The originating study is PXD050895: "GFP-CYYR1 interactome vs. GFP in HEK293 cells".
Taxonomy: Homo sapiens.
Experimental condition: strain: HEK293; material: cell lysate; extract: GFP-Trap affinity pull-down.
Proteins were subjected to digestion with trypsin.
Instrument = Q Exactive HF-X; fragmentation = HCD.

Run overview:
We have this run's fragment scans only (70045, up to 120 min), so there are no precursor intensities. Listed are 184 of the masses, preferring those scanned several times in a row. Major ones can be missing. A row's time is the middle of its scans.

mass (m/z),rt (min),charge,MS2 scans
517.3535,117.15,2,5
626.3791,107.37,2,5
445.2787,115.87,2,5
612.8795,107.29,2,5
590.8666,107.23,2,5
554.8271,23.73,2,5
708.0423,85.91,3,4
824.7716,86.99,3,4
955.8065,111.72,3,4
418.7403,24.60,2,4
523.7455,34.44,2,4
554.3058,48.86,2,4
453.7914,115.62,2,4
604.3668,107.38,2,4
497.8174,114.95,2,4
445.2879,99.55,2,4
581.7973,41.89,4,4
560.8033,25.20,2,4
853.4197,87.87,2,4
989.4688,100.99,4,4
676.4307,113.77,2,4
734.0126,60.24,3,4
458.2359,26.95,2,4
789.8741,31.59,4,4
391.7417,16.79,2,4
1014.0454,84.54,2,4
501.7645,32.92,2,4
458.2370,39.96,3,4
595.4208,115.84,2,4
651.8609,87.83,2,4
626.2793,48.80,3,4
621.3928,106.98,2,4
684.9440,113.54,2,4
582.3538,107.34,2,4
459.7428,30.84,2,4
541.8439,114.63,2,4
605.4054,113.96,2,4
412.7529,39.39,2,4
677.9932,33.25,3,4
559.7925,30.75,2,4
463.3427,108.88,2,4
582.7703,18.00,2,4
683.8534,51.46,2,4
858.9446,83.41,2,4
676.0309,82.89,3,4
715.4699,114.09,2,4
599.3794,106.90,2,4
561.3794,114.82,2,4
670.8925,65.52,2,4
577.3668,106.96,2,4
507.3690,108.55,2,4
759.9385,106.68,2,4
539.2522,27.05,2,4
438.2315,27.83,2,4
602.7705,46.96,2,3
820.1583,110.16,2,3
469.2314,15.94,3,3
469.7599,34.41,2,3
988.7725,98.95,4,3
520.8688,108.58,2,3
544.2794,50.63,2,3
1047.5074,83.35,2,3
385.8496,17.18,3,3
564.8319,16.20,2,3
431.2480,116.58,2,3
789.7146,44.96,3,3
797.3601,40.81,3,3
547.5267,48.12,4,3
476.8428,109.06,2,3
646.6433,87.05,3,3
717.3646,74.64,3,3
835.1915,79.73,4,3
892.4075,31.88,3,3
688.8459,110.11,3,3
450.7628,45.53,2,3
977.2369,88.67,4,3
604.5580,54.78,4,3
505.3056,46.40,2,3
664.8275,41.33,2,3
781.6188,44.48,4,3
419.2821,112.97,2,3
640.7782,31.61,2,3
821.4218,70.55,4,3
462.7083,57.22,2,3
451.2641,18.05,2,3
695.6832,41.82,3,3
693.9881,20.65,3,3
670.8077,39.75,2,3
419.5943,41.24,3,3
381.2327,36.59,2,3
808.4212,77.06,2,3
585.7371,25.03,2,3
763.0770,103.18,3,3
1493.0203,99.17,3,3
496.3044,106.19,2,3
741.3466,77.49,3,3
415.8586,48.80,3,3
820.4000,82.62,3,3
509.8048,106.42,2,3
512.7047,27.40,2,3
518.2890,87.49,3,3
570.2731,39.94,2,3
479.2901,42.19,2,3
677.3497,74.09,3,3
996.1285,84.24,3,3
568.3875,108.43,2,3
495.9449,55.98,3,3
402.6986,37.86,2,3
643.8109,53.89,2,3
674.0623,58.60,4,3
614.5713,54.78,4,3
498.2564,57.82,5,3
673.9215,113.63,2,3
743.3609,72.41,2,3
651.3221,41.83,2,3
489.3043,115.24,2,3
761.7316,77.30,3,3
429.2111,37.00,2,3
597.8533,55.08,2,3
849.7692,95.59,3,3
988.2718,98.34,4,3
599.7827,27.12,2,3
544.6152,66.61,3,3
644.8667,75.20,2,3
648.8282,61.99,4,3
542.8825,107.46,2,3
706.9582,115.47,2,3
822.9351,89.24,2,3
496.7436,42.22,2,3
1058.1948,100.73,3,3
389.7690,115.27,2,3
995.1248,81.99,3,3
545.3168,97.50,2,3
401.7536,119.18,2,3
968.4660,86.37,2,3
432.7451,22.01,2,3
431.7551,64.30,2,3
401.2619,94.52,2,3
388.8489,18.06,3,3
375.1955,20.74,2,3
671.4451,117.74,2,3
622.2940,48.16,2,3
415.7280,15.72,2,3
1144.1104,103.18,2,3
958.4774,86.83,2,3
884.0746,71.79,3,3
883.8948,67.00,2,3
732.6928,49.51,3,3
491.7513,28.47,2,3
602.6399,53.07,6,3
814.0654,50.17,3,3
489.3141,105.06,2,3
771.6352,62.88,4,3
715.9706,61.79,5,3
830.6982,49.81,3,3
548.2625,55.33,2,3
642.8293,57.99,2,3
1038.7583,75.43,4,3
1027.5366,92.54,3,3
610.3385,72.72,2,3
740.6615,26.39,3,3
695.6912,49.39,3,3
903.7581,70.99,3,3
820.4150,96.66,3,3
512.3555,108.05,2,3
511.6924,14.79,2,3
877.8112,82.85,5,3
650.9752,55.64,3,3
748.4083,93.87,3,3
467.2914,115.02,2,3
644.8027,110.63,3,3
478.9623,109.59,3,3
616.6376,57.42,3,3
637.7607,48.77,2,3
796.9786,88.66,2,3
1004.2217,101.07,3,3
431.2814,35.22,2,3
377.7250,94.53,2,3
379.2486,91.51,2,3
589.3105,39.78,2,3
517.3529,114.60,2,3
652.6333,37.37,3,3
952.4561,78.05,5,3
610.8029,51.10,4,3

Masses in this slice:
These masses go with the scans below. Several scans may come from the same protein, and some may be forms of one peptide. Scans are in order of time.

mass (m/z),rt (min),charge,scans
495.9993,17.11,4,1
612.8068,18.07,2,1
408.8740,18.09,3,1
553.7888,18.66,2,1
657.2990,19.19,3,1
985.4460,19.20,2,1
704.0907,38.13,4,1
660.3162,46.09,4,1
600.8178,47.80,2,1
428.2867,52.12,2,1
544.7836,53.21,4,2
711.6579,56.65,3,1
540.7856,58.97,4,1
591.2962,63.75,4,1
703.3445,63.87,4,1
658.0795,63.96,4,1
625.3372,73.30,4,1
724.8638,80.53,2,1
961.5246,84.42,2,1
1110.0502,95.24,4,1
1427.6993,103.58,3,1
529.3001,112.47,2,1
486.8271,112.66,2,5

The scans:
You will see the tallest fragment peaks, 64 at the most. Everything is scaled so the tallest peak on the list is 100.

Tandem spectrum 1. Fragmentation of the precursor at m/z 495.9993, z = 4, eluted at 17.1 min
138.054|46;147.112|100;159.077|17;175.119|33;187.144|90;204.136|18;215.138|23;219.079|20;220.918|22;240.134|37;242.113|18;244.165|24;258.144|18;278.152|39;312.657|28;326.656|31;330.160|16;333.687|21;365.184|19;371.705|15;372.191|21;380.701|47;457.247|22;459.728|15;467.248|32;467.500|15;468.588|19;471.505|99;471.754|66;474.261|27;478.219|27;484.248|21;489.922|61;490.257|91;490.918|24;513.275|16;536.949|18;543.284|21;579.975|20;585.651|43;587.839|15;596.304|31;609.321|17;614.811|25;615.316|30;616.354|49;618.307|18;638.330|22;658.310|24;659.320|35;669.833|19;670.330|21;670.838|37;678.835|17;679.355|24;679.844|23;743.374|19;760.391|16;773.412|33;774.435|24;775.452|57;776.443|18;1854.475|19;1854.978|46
Shortlist: no reliable match

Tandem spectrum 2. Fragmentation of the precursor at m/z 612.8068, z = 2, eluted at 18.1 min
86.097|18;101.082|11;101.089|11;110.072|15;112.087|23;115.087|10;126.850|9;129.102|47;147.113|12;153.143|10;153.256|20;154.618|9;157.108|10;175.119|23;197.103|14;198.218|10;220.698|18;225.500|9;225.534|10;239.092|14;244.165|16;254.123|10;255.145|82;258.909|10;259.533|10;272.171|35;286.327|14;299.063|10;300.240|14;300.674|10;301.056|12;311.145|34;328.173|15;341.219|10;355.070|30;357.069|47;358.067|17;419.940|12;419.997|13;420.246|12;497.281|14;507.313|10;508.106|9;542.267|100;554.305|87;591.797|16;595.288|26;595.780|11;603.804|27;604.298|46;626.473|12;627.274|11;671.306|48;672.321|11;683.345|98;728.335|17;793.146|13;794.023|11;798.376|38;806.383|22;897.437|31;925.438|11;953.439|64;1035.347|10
Shortlist:
#1 GGGRVDEGPQPR: 99%
Interpreted peaks:
175.119 → y1
272.171 → y2
497.281 → y4
554.305 → y5
683.345 → y6
798.376 → y7
897.437 → y8
328.173 → b4
542.267 → b6
671.306 → b7
728.335 → b8
953.439 → b10
157.108 → y1-H2O
255.145 → y2-NH3
311.145 → b4-NH3
603.804 → p-H2O(2+)
604.298 → p-NH3(2+)
112.087 → imm R-NH3

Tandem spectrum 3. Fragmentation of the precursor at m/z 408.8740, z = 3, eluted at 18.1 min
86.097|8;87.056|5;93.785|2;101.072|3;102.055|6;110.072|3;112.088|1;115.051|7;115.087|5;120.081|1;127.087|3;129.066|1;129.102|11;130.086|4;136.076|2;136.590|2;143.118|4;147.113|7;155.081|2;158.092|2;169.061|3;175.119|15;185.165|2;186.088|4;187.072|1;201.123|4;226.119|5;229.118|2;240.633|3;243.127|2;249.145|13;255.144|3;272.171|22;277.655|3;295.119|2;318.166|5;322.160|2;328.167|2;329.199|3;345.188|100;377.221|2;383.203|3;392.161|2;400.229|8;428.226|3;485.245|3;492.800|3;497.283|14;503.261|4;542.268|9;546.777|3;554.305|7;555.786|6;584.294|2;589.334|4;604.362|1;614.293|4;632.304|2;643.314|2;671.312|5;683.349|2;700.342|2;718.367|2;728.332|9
The same neutral mass as scan 2, at another charge and at about the same time. The peaks in common include scan 2's b6, b7, b8, y1, y2, y4, y5 and y6.
Shortlist:
#1 GGGRVDEGPQPR: 99%
Interpreted peaks:
175.119 → y1
272.171 → y2
136.590 → y2(2+)
400.229 → y3
497.283 → y4
249.145 → y4(2+)
554.305 → y5
277.655 → y5(2+)
683.349 → y6
555.786 → y10(2+)
584.294 → y11(2+)
115.051 → b2
542.268 → b6
671.312 → b7
728.332 → b8
158.092 → y1-NH3
255.144 → y2-NH3
383.203 → y3-NH3
240.633 → y4-NH3(2+)
546.777 → y10-H2O(2+)
87.056 → a2
643.314 → a7
700.342 → a8
428.226 → internal-GRVD
101.072 → imm Q
102.055 → imm E
112.088 → imm R-NH3

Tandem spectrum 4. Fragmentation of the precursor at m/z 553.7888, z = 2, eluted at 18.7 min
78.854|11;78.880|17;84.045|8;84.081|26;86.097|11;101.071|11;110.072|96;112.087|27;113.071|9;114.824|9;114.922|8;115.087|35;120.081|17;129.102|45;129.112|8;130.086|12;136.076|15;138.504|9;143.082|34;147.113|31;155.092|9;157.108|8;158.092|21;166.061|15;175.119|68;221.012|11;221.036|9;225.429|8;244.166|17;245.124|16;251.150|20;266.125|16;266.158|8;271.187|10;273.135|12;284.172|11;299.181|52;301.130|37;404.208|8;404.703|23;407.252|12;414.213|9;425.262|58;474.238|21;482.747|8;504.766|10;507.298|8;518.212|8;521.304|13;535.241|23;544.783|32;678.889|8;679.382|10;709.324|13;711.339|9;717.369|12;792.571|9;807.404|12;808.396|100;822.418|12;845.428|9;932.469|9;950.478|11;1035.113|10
Shortlist:
#1 AARPSSFQSR: 99%
Interpreted peaks:
175.119 → y1
711.339 → y6
808.396 → y7
404.703 → y7(2+)
482.747 → y8(2+)
143.082 → b2
299.181 → b3
717.369 → b7
845.428 → b8
932.469 → b9
157.108 → y1-H2O
158.092 → y1-NH3
245.124 → y2-NH3
474.238 → y8-NH3(2+)
414.213 → b8-H2O(2+)
115.087 → a2
271.187 → a3
544.783 → p-H2O(2+)
84.045 → imm Q-NH3
101.071 → imm Q
112.087 → imm R-NH3
120.081 → imm F
129.112 → imm R

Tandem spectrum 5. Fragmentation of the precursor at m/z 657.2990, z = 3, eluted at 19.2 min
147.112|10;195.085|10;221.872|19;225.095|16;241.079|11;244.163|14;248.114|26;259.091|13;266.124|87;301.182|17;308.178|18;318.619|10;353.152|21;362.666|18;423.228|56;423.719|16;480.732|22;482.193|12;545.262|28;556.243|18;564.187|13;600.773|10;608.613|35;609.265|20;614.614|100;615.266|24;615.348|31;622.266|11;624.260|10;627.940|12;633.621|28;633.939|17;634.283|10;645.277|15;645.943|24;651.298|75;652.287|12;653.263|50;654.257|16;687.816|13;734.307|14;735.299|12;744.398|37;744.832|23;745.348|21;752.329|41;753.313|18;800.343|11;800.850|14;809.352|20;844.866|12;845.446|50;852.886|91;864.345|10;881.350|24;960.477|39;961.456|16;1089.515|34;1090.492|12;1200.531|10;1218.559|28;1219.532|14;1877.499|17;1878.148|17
Shortlist:
#1 AGHSENGVEEDTEGRTGPK: 99%
Interpreted peaks:
147.112 → y1
244.163 → y2
301.182 → y3
615.348 → y6
308.178 → y6(2+)
744.398 → y7
845.446 → y8
423.228 → y8(2+)
960.477 → y9
480.732 → y9(2+)
1089.515 → y10
545.262 → y10(2+)
1218.559 → y11
687.816 → y13(2+)
852.886 → y16(2+)
614.614 → y17(3+)
633.621 → y18(3+)
266.124 → b3
353.152 → b4
482.193 → b5
653.263 → b7
752.329 → b8
1200.531 → y11-H2O
600.773 → y11-H2O(2+)
800.850 → y15-NH3(2+)
248.114 → b3-H2O
318.619 → b7-NH3(2+)
734.307 → b8-H2O
735.299 → b8-NH3
864.345 → b9-NH3
651.298 → p-H2O(3+)
195.085 → internal-GH
225.095 → internal-HS
259.091 → internal-EE

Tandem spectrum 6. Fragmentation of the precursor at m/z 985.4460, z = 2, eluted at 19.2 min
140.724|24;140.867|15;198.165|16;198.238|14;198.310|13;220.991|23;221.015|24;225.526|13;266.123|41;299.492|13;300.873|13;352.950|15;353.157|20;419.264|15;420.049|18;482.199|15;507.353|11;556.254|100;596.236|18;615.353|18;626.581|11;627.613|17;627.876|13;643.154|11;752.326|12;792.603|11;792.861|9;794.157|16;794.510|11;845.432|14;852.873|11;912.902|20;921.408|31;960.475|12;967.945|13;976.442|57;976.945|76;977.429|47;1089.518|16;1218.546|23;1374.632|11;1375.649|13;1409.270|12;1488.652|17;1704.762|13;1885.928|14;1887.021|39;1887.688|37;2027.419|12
Same neutral mass as scan 5, in a different charge state and at about the same time. The peaks in common include scan 5's b5, b8, y6, y8, y9, y10, y11 and y16(2+).
Shortlist:
#1 AGHSENGVEEDTEGRTGPK: 99%
Interpreted peaks:
615.353 → y6
845.432 → y8
960.475 → y9
1089.518 → y10
1218.546 → y11
1374.632 → y13
1488.652 → y14
1704.762 → y16
852.873 → y16(2+)
921.408 → y17(2+)
266.123 → b3
353.157 → b4
482.199 → b5
596.236 → b6
752.326 → b8
912.902 → y17-NH3(2+)
976.442 → p-H2O(2+)
976.945 → p-NH3(2+)

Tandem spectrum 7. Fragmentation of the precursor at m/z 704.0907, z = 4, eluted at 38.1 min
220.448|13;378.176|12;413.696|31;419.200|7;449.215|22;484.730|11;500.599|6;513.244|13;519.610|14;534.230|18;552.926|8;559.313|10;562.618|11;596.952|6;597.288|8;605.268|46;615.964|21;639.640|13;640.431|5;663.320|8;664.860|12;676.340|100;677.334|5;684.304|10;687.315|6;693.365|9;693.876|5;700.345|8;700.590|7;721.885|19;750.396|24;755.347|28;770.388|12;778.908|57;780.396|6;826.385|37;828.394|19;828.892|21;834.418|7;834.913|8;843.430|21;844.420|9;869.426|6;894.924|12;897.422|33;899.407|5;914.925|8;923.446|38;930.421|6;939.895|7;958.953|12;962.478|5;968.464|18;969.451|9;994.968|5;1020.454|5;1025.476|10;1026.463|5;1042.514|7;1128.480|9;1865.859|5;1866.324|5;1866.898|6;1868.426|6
Shortlist:
#1 [Acetyl]-MDRPAAAAAAGCEGGGGPNPGPAGGRRPPR: 90%
Interpreted peaks:
559.313 → y11(2+)
664.860 → y13(2+)
693.365 → y14(2+)
721.885 → y15(2+)
750.396 → y16(2+)
500.599 → y16(3+)
778.908 → y17(2+)
519.610 → y17(3+)
843.430 → y18(2+)
562.618 → y18(3+)
894.924 → y19(2+)
596.952 → y19(3+)
923.446 → y20(2+)
615.964 → y20(3+)
958.953 → y21(2+)
639.640 → y21(3+)
663.320 → y22(3+)
684.304 → b6
755.347 → b7
378.176 → b7(2+)
826.385 → b8
413.696 → b8(2+)
897.422 → b9
449.215 → b9(2+)
968.464 → b10
484.730 → b10(2+)
1025.476 → b11
513.244 → b11(2+)
1128.480 → b12
770.388 → y17-NH3(2+)
834.418 → y18-H2O(2+)
834.913 → y18-NH3(2+)
914.925 → y20-NH3(2+)
869.426 → a9
597.288 → y19(3+) 13C

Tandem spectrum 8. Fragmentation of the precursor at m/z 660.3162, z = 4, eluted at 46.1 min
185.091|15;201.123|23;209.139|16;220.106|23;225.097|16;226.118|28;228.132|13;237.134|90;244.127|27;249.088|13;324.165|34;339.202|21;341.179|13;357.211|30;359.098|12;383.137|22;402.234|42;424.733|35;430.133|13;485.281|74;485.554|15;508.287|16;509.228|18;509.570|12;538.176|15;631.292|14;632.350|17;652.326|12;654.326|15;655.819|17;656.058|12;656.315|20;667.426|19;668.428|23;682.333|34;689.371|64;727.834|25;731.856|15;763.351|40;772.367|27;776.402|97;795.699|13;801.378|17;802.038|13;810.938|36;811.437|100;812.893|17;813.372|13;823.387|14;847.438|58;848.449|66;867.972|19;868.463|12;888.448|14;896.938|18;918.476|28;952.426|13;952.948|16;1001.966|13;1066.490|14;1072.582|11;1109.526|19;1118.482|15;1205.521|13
Shortlist:
#1 VHSPSGAVEECHVSELEPDKYAVR: 90%
Interpreted peaks:
508.287 → y4
424.733 → y7(2+)
1109.526 → y20(2+)
772.367 → y21(3+)
801.378 → y22(3+)
237.134 → b2
324.165 → b3
1072.582 → y9-H2O
209.139 → a2
655.819 → p-H2O(4+)
656.058 → p-NH3(4+)
228.132 → internal-GAV
341.179 → internal-PDK
656.315 → p-NH3(4+) 13C

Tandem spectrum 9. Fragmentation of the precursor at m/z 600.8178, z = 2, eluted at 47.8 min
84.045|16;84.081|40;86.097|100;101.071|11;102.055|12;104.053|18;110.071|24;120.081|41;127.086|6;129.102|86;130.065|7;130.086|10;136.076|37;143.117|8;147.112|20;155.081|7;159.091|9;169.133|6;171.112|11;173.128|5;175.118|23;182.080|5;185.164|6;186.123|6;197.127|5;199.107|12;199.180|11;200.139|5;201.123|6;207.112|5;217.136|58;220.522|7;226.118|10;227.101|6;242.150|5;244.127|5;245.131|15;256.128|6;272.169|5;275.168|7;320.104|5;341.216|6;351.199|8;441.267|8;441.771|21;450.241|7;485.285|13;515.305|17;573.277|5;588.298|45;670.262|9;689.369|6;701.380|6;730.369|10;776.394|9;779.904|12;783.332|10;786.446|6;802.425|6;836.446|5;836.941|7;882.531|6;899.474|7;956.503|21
Shortlist:
#1 MIGPTIPTDQK: 99%
Interpreted peaks:
147.112 → y1
275.168 → y2
588.298 → y5
701.380 → y6
351.199 → y6(2+)
802.425 → y7
899.474 → y8
450.241 → y8(2+)
956.503 → y9
245.131 → b2
129.102 → y1-H2O
130.086 → y1-NH3
217.136 → a2
256.128 → internal-GPT
84.045 → imm Q-NH3
84.081 → imm K-NH3
86.097 → imm L/I
101.071 → imm Q
104.053 → imm M

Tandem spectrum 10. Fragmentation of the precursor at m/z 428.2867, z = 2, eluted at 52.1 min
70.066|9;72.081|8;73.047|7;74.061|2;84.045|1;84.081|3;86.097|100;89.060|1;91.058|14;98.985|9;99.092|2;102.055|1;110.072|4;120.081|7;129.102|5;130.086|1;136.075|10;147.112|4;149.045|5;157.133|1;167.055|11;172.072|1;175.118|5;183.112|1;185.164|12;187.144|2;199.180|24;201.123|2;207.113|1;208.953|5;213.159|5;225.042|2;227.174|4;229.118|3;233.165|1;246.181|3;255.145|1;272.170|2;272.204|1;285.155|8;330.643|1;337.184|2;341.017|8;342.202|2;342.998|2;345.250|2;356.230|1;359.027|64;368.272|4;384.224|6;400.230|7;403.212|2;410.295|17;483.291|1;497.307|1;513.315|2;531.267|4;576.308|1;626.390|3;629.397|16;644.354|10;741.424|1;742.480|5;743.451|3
Shortlist:
#1 LLGNLVVK: 98%
Interpreted peaks:
147.112 → y1
246.181 → y2
345.250 → y3
629.397 → y6
742.480 → y7
227.174 → b2
129.102 → y1-H2O
130.086 → y1-NH3
199.180 → a2
285.155 → internal-LGN
384.224 → internal-GNLV
72.081 → imm V
84.081 → imm K-NH3
86.097 → imm L/I

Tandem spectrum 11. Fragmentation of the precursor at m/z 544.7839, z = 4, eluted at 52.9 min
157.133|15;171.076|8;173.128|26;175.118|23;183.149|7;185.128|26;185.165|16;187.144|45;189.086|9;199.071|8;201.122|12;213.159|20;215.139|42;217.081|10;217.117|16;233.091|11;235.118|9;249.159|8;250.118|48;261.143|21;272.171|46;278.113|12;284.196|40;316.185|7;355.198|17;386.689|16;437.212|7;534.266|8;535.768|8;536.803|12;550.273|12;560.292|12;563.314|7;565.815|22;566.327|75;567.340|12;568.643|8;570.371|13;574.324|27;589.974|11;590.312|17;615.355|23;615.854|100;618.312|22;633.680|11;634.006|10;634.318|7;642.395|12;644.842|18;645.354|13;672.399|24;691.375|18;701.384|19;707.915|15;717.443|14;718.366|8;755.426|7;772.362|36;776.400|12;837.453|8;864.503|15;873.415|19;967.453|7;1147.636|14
Shortlist:
#1 NYIEM[Oxidation]KPHPWFFGKIPR: 99%
Interpreted peaks:
175.118 → y1
272.171 → y2
570.371 → y5
717.443 → y6
864.503 → y7
1147.636 → y9
574.324 → y9(2+)
691.375 → y11(2+)
755.426 → y12(2+)
633.680 → y15(3+)
278.113 → b2
565.815 → y9-NH3(2+)
250.118 → a2

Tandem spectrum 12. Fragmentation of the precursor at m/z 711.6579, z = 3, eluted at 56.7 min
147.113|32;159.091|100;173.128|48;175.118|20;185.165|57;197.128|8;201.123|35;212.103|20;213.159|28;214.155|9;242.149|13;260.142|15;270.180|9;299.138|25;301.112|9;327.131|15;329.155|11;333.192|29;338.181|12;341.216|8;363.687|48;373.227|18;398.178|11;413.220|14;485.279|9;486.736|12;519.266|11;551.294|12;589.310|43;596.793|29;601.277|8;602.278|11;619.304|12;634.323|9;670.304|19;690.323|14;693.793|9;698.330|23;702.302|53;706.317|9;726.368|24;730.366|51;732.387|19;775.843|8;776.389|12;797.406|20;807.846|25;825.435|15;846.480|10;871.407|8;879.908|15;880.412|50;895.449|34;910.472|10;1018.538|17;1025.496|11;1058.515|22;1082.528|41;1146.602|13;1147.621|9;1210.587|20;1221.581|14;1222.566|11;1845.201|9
Shortlist:
#1 RGDFIHVM[Oxidation]DNSDPNWWK: 99%
Interpreted peaks:
147.113 → y1
333.192 → y2
519.266 → y3
260.142 → y3(2+)
730.366 → y5
602.278 → y14(3+)
329.155 → b3
589.310 → b5
726.368 → b6
363.687 → b6(2+)
825.435 → b7
413.220 → b7(2+)
486.736 → b8(2+)
601.277 → b10(2+)
702.302 → b12(2+)
807.846 → b14(2+)
693.793 → b12-NH3(2+)
690.323 → p-CH4SO(3+)
327.131 → internal-DPN
159.091 → imm W
Apparently also in the isolation window: VLQGDLVM[Oxidation]NVYR, charge 2, m/z 711.87; its peaks: y1 175.118, b2 213.159, y2 338.181, b3 341.216, y4 551.294, y5 698.330, y9 1082.528, y10 1210.587

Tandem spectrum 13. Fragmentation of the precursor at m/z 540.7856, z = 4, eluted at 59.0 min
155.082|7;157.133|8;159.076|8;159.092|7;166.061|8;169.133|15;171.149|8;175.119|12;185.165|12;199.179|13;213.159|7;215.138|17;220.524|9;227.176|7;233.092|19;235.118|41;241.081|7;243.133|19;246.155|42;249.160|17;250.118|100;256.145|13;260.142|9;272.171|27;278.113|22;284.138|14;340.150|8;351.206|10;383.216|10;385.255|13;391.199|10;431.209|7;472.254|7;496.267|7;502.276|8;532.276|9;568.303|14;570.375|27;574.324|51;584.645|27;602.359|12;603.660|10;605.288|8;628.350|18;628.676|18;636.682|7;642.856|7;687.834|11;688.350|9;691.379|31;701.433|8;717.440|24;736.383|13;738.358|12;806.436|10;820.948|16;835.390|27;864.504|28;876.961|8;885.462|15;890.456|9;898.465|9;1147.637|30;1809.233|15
Against scan 11, this peptide measures about 15.99 Da lighter. Recurring here: that scan's y1, y2, y5, y6, y7, y9, y9(2+) and y11(2+). Shifted by that mass, divided by the ion's charge: that scan's y15(3+) to 628.350.
Shortlist:
#1 NYIEMKPHPWFFGKIPR: 99%
Interpreted peaks:
175.119 → y1
272.171 → y2
385.255 → y3
570.375 → y5
717.440 → y6
864.504 → y7
1147.637 → y9
574.324 → y9(2+)
383.216 → y9(3+)
642.856 → y10(2+)
691.379 → y11(2+)
820.948 → y13(2+)
885.462 → y14(2+)
628.350 → y15(3+)
278.113 → b2
391.199 → b3
876.961 → y14-NH3(2+)
250.118 → a2
215.138 → internal-IE-CO
235.118 → internal-PH
243.133 → internal-IE
256.145 → internal-PW-CO
260.142 → internal-MK
284.138 → internal-PW
431.209 → internal-PWF
159.092 → imm W

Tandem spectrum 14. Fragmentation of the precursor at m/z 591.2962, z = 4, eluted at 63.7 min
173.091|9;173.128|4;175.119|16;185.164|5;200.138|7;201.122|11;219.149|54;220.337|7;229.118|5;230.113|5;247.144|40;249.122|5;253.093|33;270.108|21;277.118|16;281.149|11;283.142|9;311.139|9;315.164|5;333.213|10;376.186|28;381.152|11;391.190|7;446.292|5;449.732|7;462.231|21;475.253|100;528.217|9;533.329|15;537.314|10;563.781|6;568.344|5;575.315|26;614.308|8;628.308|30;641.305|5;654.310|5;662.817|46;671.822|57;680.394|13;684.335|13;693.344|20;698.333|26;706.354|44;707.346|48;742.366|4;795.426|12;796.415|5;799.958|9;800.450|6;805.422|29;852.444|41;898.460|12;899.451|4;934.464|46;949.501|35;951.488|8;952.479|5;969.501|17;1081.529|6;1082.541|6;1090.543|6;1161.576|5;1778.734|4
Shortlist:
#1 HDGAFLIRESESAPGDFSLSVK: 99%
Interpreted peaks:
333.213 → y3
446.292 → y4
533.329 → y5
680.394 → y6
795.426 → y7
852.444 → y8
949.501 → y9
475.253 → y9(2+)
742.366 → y21(3+)
253.093 → b2
381.152 → b4
528.217 → b5
641.305 → b6
563.781 → b10(2+)
376.186 → b10(3+)
628.308 → b11(2+)
671.822 → b12(2+)
707.346 → b13(2+)
1090.543 → y11-NH3
662.817 → b12-H2O(2+)
698.333 → b13-H2O(2+)
173.128 → internal-SL-CO
201.122 → internal-SL
270.108 → internal-PGD
Apparently also in the isolation window: VFEVMLATDR, charge 2, m/z 590.81; its peaks: y1 175.119, b2 247.144, y3 391.190, y4 462.231, y5 575.315, y6 706.354, y7 805.422, y8 934.464, y9 1081.529

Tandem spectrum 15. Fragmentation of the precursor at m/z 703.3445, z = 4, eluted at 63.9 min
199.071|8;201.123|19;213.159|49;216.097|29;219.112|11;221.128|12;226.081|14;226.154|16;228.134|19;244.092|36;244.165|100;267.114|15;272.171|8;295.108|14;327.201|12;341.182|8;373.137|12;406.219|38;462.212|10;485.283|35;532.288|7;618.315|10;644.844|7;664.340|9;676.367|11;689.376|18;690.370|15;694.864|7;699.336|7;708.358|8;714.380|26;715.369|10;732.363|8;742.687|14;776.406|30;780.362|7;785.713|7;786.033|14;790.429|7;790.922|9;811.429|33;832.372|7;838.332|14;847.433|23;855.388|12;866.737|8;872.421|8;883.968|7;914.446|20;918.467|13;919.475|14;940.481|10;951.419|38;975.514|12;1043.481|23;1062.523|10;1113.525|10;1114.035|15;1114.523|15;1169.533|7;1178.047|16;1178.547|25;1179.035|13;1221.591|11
Shortlist:
#1 VLNEECDQNWYKAELNGKDGFIPK: 90%
Interpreted peaks:
244.165 → y2
676.367 → y6
975.514 → y9
644.844 → y12(2+)
790.429 → y14(2+)
940.481 → y16(2+)
708.358 → y18(3+)
1113.525 → y19(2+)
742.687 → y19(3+)
1178.047 → y20(2+)
785.713 → y20(3+)
866.737 → y22(3+)
213.159 → b2
327.201 → b3
226.154 → y2-H2O
1169.533 → y20-NH3(2+)
373.137 → internal-NEE
1114.035 → y19(2+) 13C
1178.547 → y20(2+) 13C

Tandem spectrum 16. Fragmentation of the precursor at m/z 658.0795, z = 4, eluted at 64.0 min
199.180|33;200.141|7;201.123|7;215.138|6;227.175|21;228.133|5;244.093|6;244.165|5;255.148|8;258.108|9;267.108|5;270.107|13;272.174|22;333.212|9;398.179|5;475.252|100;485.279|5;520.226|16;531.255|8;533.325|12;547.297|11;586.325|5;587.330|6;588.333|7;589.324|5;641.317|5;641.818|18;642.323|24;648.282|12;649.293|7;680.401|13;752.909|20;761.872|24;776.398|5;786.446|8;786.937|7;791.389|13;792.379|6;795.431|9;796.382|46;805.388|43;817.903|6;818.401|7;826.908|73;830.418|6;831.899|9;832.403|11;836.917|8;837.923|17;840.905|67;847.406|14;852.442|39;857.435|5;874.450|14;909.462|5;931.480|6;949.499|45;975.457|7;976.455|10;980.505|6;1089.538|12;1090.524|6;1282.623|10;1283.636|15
Relative to scan 14, this peptide measures about 267.13 Da heavier. The peaks in common include scan 14's y3, y5, y6, y7, y8, y9 and y9(2+). Moved by the same mass, divided by the ion's charge: that scan's b2 to 520.226 (b4 here), b4 to 648.282 (b6 here), b11(2+) to 761.872 (b13(2+) here), b12(2+) to 805.388 (b14(2+) here), b13(2+) to 840.905 (b15(2+) here).
Shortlist:
#1 [Gln->pyro-Glu]-QRHDGAFLIRESESAPGDFSLSVK: 99%
Interpreted peaks:
333.212 → y3
533.325 → y5
680.401 → y6
795.431 → y7
852.442 → y8
949.499 → y9
475.252 → y9(2+)
520.226 → b4
648.282 → b6
398.179 → b7(2+)
761.872 → b13(2+)
805.388 → b14(2+)
840.905 → b15(2+)
975.457 → b18(2+)
215.138 → y4-NH3(2+)
931.480 → y9-H2O
909.462 → y17-NH3(2+)
796.382 → b14-H2O(2+)
831.899 → b15-H2O(2+)
199.180 → internal-LI-CO
201.123 → internal-SL
227.175 → internal-LI
244.093 → internal-DGA
270.107 → internal-PGD
832.403 → b15-H2O(2+) 13C

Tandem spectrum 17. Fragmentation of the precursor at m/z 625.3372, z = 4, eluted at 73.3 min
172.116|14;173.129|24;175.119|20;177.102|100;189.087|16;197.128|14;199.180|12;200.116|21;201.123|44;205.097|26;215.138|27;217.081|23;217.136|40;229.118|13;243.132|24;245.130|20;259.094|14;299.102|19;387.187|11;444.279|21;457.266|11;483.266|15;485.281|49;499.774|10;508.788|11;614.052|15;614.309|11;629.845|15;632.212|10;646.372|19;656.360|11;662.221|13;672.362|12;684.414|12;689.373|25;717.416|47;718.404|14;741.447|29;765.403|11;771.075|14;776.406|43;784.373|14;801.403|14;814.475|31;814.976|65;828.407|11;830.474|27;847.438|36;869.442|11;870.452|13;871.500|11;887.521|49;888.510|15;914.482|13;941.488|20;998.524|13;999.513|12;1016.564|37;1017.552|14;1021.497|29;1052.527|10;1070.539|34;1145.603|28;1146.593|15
Shortlist:
#1 AVEDGIKVADLELEEGLAEEKLK: 90%
Interpreted peaks:
646.372 → y5
717.416 → y6
887.521 → y8
1016.564 → y9
508.788 → y9(2+)
1145.603 → y10
629.845 → y11(2+)
998.524 → b10
499.774 → y9-H2O(2+)

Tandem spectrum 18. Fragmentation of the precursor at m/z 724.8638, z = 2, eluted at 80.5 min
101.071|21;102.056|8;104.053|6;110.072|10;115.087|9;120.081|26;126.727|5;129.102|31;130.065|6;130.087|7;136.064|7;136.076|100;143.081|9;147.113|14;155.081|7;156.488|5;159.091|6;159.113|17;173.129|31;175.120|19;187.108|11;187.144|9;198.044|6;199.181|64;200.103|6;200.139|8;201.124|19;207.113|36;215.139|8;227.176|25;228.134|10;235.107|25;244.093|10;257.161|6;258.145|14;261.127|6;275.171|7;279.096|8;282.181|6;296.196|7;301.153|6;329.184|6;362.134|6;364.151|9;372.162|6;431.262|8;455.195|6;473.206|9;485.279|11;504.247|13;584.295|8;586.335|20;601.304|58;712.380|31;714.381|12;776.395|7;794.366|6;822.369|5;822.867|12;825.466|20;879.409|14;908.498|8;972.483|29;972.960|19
Shortlist:
#1 AYELM[Oxidation]LGFYGIR: 99%
Interpreted peaks:
175.120 → y1
712.380 → y6
825.466 → y7
972.483 → y8
235.107 → b2
364.151 → b3
794.366 → b7
908.498 → y8-CH4SO
207.113 → a2
102.056 → imm E
104.053 → imm M
120.081 → imm F
136.076 → imm Y

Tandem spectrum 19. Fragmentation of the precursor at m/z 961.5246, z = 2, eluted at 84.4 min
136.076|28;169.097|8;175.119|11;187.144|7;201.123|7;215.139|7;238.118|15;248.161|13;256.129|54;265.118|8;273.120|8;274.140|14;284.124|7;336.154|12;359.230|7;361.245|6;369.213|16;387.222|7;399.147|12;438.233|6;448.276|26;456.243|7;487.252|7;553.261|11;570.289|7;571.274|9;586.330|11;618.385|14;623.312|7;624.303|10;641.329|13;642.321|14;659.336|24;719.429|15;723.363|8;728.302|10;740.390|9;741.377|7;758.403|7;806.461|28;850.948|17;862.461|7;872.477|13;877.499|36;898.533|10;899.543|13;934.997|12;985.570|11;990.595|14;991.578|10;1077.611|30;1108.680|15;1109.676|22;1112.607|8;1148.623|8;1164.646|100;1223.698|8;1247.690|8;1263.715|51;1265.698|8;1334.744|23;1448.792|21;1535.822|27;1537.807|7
Shortlist:
#1 ATTLSNAVSSLASTGLSLTK: 99%
Interpreted peaks:
248.161 → y2
361.245 → y3
448.276 → y4
618.385 → y6
719.429 → y7
806.461 → y8
877.499 → y9
1077.611 → y11
1164.646 → y12
1263.715 → y13
1334.744 → y14
1448.792 → y15
1535.822 → y16
274.140 → b3
387.222 → b4
659.336 → b7
758.403 → b8
256.129 → b3-H2O
369.213 → b4-H2O
456.243 → b5-H2O
570.289 → b6-H2O
571.274 → b6-NH3
641.329 → b7-H2O
740.390 → b8-H2O
741.377 → b8-NH3
359.230 → a4
187.144 → internal-TL-CO
201.123 → internal-LS
215.139 → internal-TL
273.120 → internal-SNA
Apparently also in the isolation window: KGSITSVQAIYVPADDLTDPAPATTFAHLDATTVLSR, charge 4, m/z 961.50; its peaks: y1 175.119, y8 862.461, b9 872.477, b10 985.570, y10 1112.607, b11 1148.623

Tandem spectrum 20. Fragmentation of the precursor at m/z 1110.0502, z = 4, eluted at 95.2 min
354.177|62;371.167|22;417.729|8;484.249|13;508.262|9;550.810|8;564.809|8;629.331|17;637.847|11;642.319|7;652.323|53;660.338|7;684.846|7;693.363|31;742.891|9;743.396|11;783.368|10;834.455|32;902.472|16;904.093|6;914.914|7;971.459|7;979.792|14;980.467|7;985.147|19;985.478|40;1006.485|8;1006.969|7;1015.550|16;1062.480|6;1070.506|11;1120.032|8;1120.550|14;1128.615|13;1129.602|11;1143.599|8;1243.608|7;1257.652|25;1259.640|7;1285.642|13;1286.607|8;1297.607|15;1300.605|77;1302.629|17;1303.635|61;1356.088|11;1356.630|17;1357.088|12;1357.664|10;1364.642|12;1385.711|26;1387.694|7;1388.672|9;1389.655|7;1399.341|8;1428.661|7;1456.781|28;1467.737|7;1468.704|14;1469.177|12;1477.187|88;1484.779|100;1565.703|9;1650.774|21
Shortlist:
#1 NQQIFLRDIEQVPQQPTYVQALFDFDPQEDGELGFRR: 90%
Interpreted peaks:
834.455 → y7
417.729 → y7(2+)
1303.635 → y11
652.323 → y11(2+)
783.368 → y13(2+)
1006.485 → y17(2+)
1070.506 → y18(2+)
1120.032 → y19(2+)
1300.605 → y22(2+)
1364.642 → y23(2+)
1428.661 → y24(2+)
1477.187 → y25(2+)
985.147 → y25(3+)
371.167 → b3
484.249 → b4
508.262 → b8(2+)
1128.615 → b9
564.809 → b9(2+)
1257.652 → b10
629.331 → b10(2+)
1385.711 → b11
693.363 → b11(2+)
1484.779 → b12
742.891 → b12(2+)
1285.642 → y11-H2O
1286.607 → y11-NH3
1468.704 → y25-NH3(2+)
684.846 → b11-NH3(2+)
1467.737 → b12-NH3
1456.781 → a12
354.177 → internal-PQQ
743.396 → b12(2+) 13C
985.478 → y25(3+) 13C

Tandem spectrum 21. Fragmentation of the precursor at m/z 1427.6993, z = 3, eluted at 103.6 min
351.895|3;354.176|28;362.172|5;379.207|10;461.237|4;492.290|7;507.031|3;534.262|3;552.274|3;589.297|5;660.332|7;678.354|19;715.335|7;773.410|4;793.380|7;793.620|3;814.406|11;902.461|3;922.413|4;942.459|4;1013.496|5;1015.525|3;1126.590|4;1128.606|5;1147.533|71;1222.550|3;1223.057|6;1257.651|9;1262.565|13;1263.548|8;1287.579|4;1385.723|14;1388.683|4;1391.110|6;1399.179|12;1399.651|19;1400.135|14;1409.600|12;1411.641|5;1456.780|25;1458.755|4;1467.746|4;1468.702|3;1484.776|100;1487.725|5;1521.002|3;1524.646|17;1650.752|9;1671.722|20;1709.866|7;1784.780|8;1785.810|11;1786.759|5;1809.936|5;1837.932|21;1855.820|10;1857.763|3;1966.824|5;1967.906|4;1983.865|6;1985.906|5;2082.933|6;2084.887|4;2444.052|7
Against scan 20, the neutral mass is about 156.10 Da lighter. The peaks in common include that scan's b9, b10, b11 and b12. Shifted by that mass, divided by the ion's charge: scan 20's y7 to 678.354 (y6 here), y11 to 1147.533 (y10 here), y22(2+) to 1222.550 (y21(2+) here).
Shortlist:
#1 NQQIFLRDIEQVPQQPTYVQALFDFDPQEDGELGFR: 99%
Interpreted peaks:
379.207 → y3
492.290 → y4
678.354 → y6
793.380 → y7
922.413 → y8
1147.533 → y10
1262.565 → y11
1409.600 → y12
1524.646 → y13
1671.722 → y14
1784.780 → y15
1855.820 → y16
1983.865 → y17
2082.933 → y18
1222.550 → y21(2+)
1015.525 → b8
1128.606 → b9
1257.651 → b10
1385.723 → b11
1484.776 → b12
1709.866 → b14
1837.932 → b15
660.332 → y6-H2O
1467.746 → b12-NH3
1456.780 → a12
354.176 → internal-PQQ
362.172 → internal-PTY
461.237 → internal-PTYV
552.274 → internal-PQQPT
589.297 → internal-PTYVQ
715.335 → internal-PQQPTY
1223.057 → y21(2+) 13C

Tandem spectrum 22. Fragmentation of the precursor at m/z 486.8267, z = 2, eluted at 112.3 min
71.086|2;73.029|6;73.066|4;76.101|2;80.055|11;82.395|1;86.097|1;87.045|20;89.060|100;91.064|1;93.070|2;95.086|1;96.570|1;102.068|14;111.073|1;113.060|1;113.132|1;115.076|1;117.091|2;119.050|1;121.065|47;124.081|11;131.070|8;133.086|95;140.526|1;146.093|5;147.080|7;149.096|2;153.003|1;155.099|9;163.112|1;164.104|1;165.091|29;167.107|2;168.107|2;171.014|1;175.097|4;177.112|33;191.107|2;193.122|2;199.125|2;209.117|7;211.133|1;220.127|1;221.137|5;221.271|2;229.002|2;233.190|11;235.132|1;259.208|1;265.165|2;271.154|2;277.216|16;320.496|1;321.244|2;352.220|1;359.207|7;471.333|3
Shortlist: unidentified

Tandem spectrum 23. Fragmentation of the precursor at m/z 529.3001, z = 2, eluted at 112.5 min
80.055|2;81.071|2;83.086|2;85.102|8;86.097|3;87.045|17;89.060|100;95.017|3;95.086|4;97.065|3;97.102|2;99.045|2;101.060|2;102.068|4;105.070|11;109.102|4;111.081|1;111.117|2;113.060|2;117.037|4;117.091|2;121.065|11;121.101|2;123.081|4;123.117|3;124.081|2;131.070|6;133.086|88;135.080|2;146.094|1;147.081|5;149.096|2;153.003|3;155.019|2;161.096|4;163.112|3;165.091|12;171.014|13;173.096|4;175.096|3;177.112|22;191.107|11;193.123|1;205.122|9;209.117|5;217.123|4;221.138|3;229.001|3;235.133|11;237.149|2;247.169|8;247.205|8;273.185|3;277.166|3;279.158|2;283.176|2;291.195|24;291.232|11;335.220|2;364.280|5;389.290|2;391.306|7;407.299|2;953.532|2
Shortlist: unassigned

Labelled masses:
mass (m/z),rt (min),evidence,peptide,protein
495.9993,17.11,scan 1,not assigned,-
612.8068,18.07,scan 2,GGGRVDEGPQPR,OGFR
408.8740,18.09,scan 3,GGGRVDEGPQPR,OGFR
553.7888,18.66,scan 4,AARPSSFQSR,OGFR
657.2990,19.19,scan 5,AGHSENGVEEDTEGRTGPK,OGFR
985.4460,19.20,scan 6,AGHSENGVEEDTEGRTGPK,OGFR
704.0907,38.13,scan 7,[Acetyl]-MDRPAAAAAAGCEGGGGPNPGPAGGRRPPR,MTMR1
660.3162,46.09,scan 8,VHSPSGAVEECHVSELEPDKYAVR,FLNB
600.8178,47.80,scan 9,MIGPTIPTDQK,MTNAP1
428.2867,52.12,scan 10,LLGNLVVK,TELO2
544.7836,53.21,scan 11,NYIEM[Oxidation]KPHPWFFGKIPR,GRB2
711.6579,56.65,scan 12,RGDFIHVM[Oxidation]DNSDPNWWK,GRB2
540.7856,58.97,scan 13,NYIEMKPHPWFFGKIPR,GRB2
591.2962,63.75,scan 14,HDGAFLIRESESAPGDFSLSVK,GRB2
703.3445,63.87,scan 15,VLNEECDQNWYKAELNGKDGFIPK,GRB2
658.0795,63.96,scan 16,[Gln->pyro-Glu]-QRHDGAFLIRESESAPGDFSLSVK,GRB2
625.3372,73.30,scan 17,AVEDGIKVADLELEEGLAEEKLK,CAMK4
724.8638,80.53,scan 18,AYELM[Oxidation]LGFYGIR,OGFR
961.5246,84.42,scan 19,ATTLSNAVSSLASTGLSLTK,PICALM
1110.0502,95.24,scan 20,NQQIFLRDIEQVPQQPTYVQALFDFDPQEDGELGFRR,GRB2
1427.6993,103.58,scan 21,NQQIFLRDIEQVPQQPTYVQALFDFDPQEDGELGFR,GRB2
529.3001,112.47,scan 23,not assigned,-
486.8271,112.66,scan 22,not assigned,-

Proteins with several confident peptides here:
- Scans 2, 3, 4, 5, 6 and 18: 4 peptides of Opioid growth factor receptor (OGFR, Q9NZT2). These scans cover residues 50-59, 170-181, 337-348 and 493-511 of its 677 residues.
- Scans 11, 12, 13, 14, 15, 16, 20 and 21: 7 peptides of Growth factor receptor-bound protein 2 (GRB2, P62993). These scans cover residues 27-67, 77-100 and 143-195 of its 217 residues.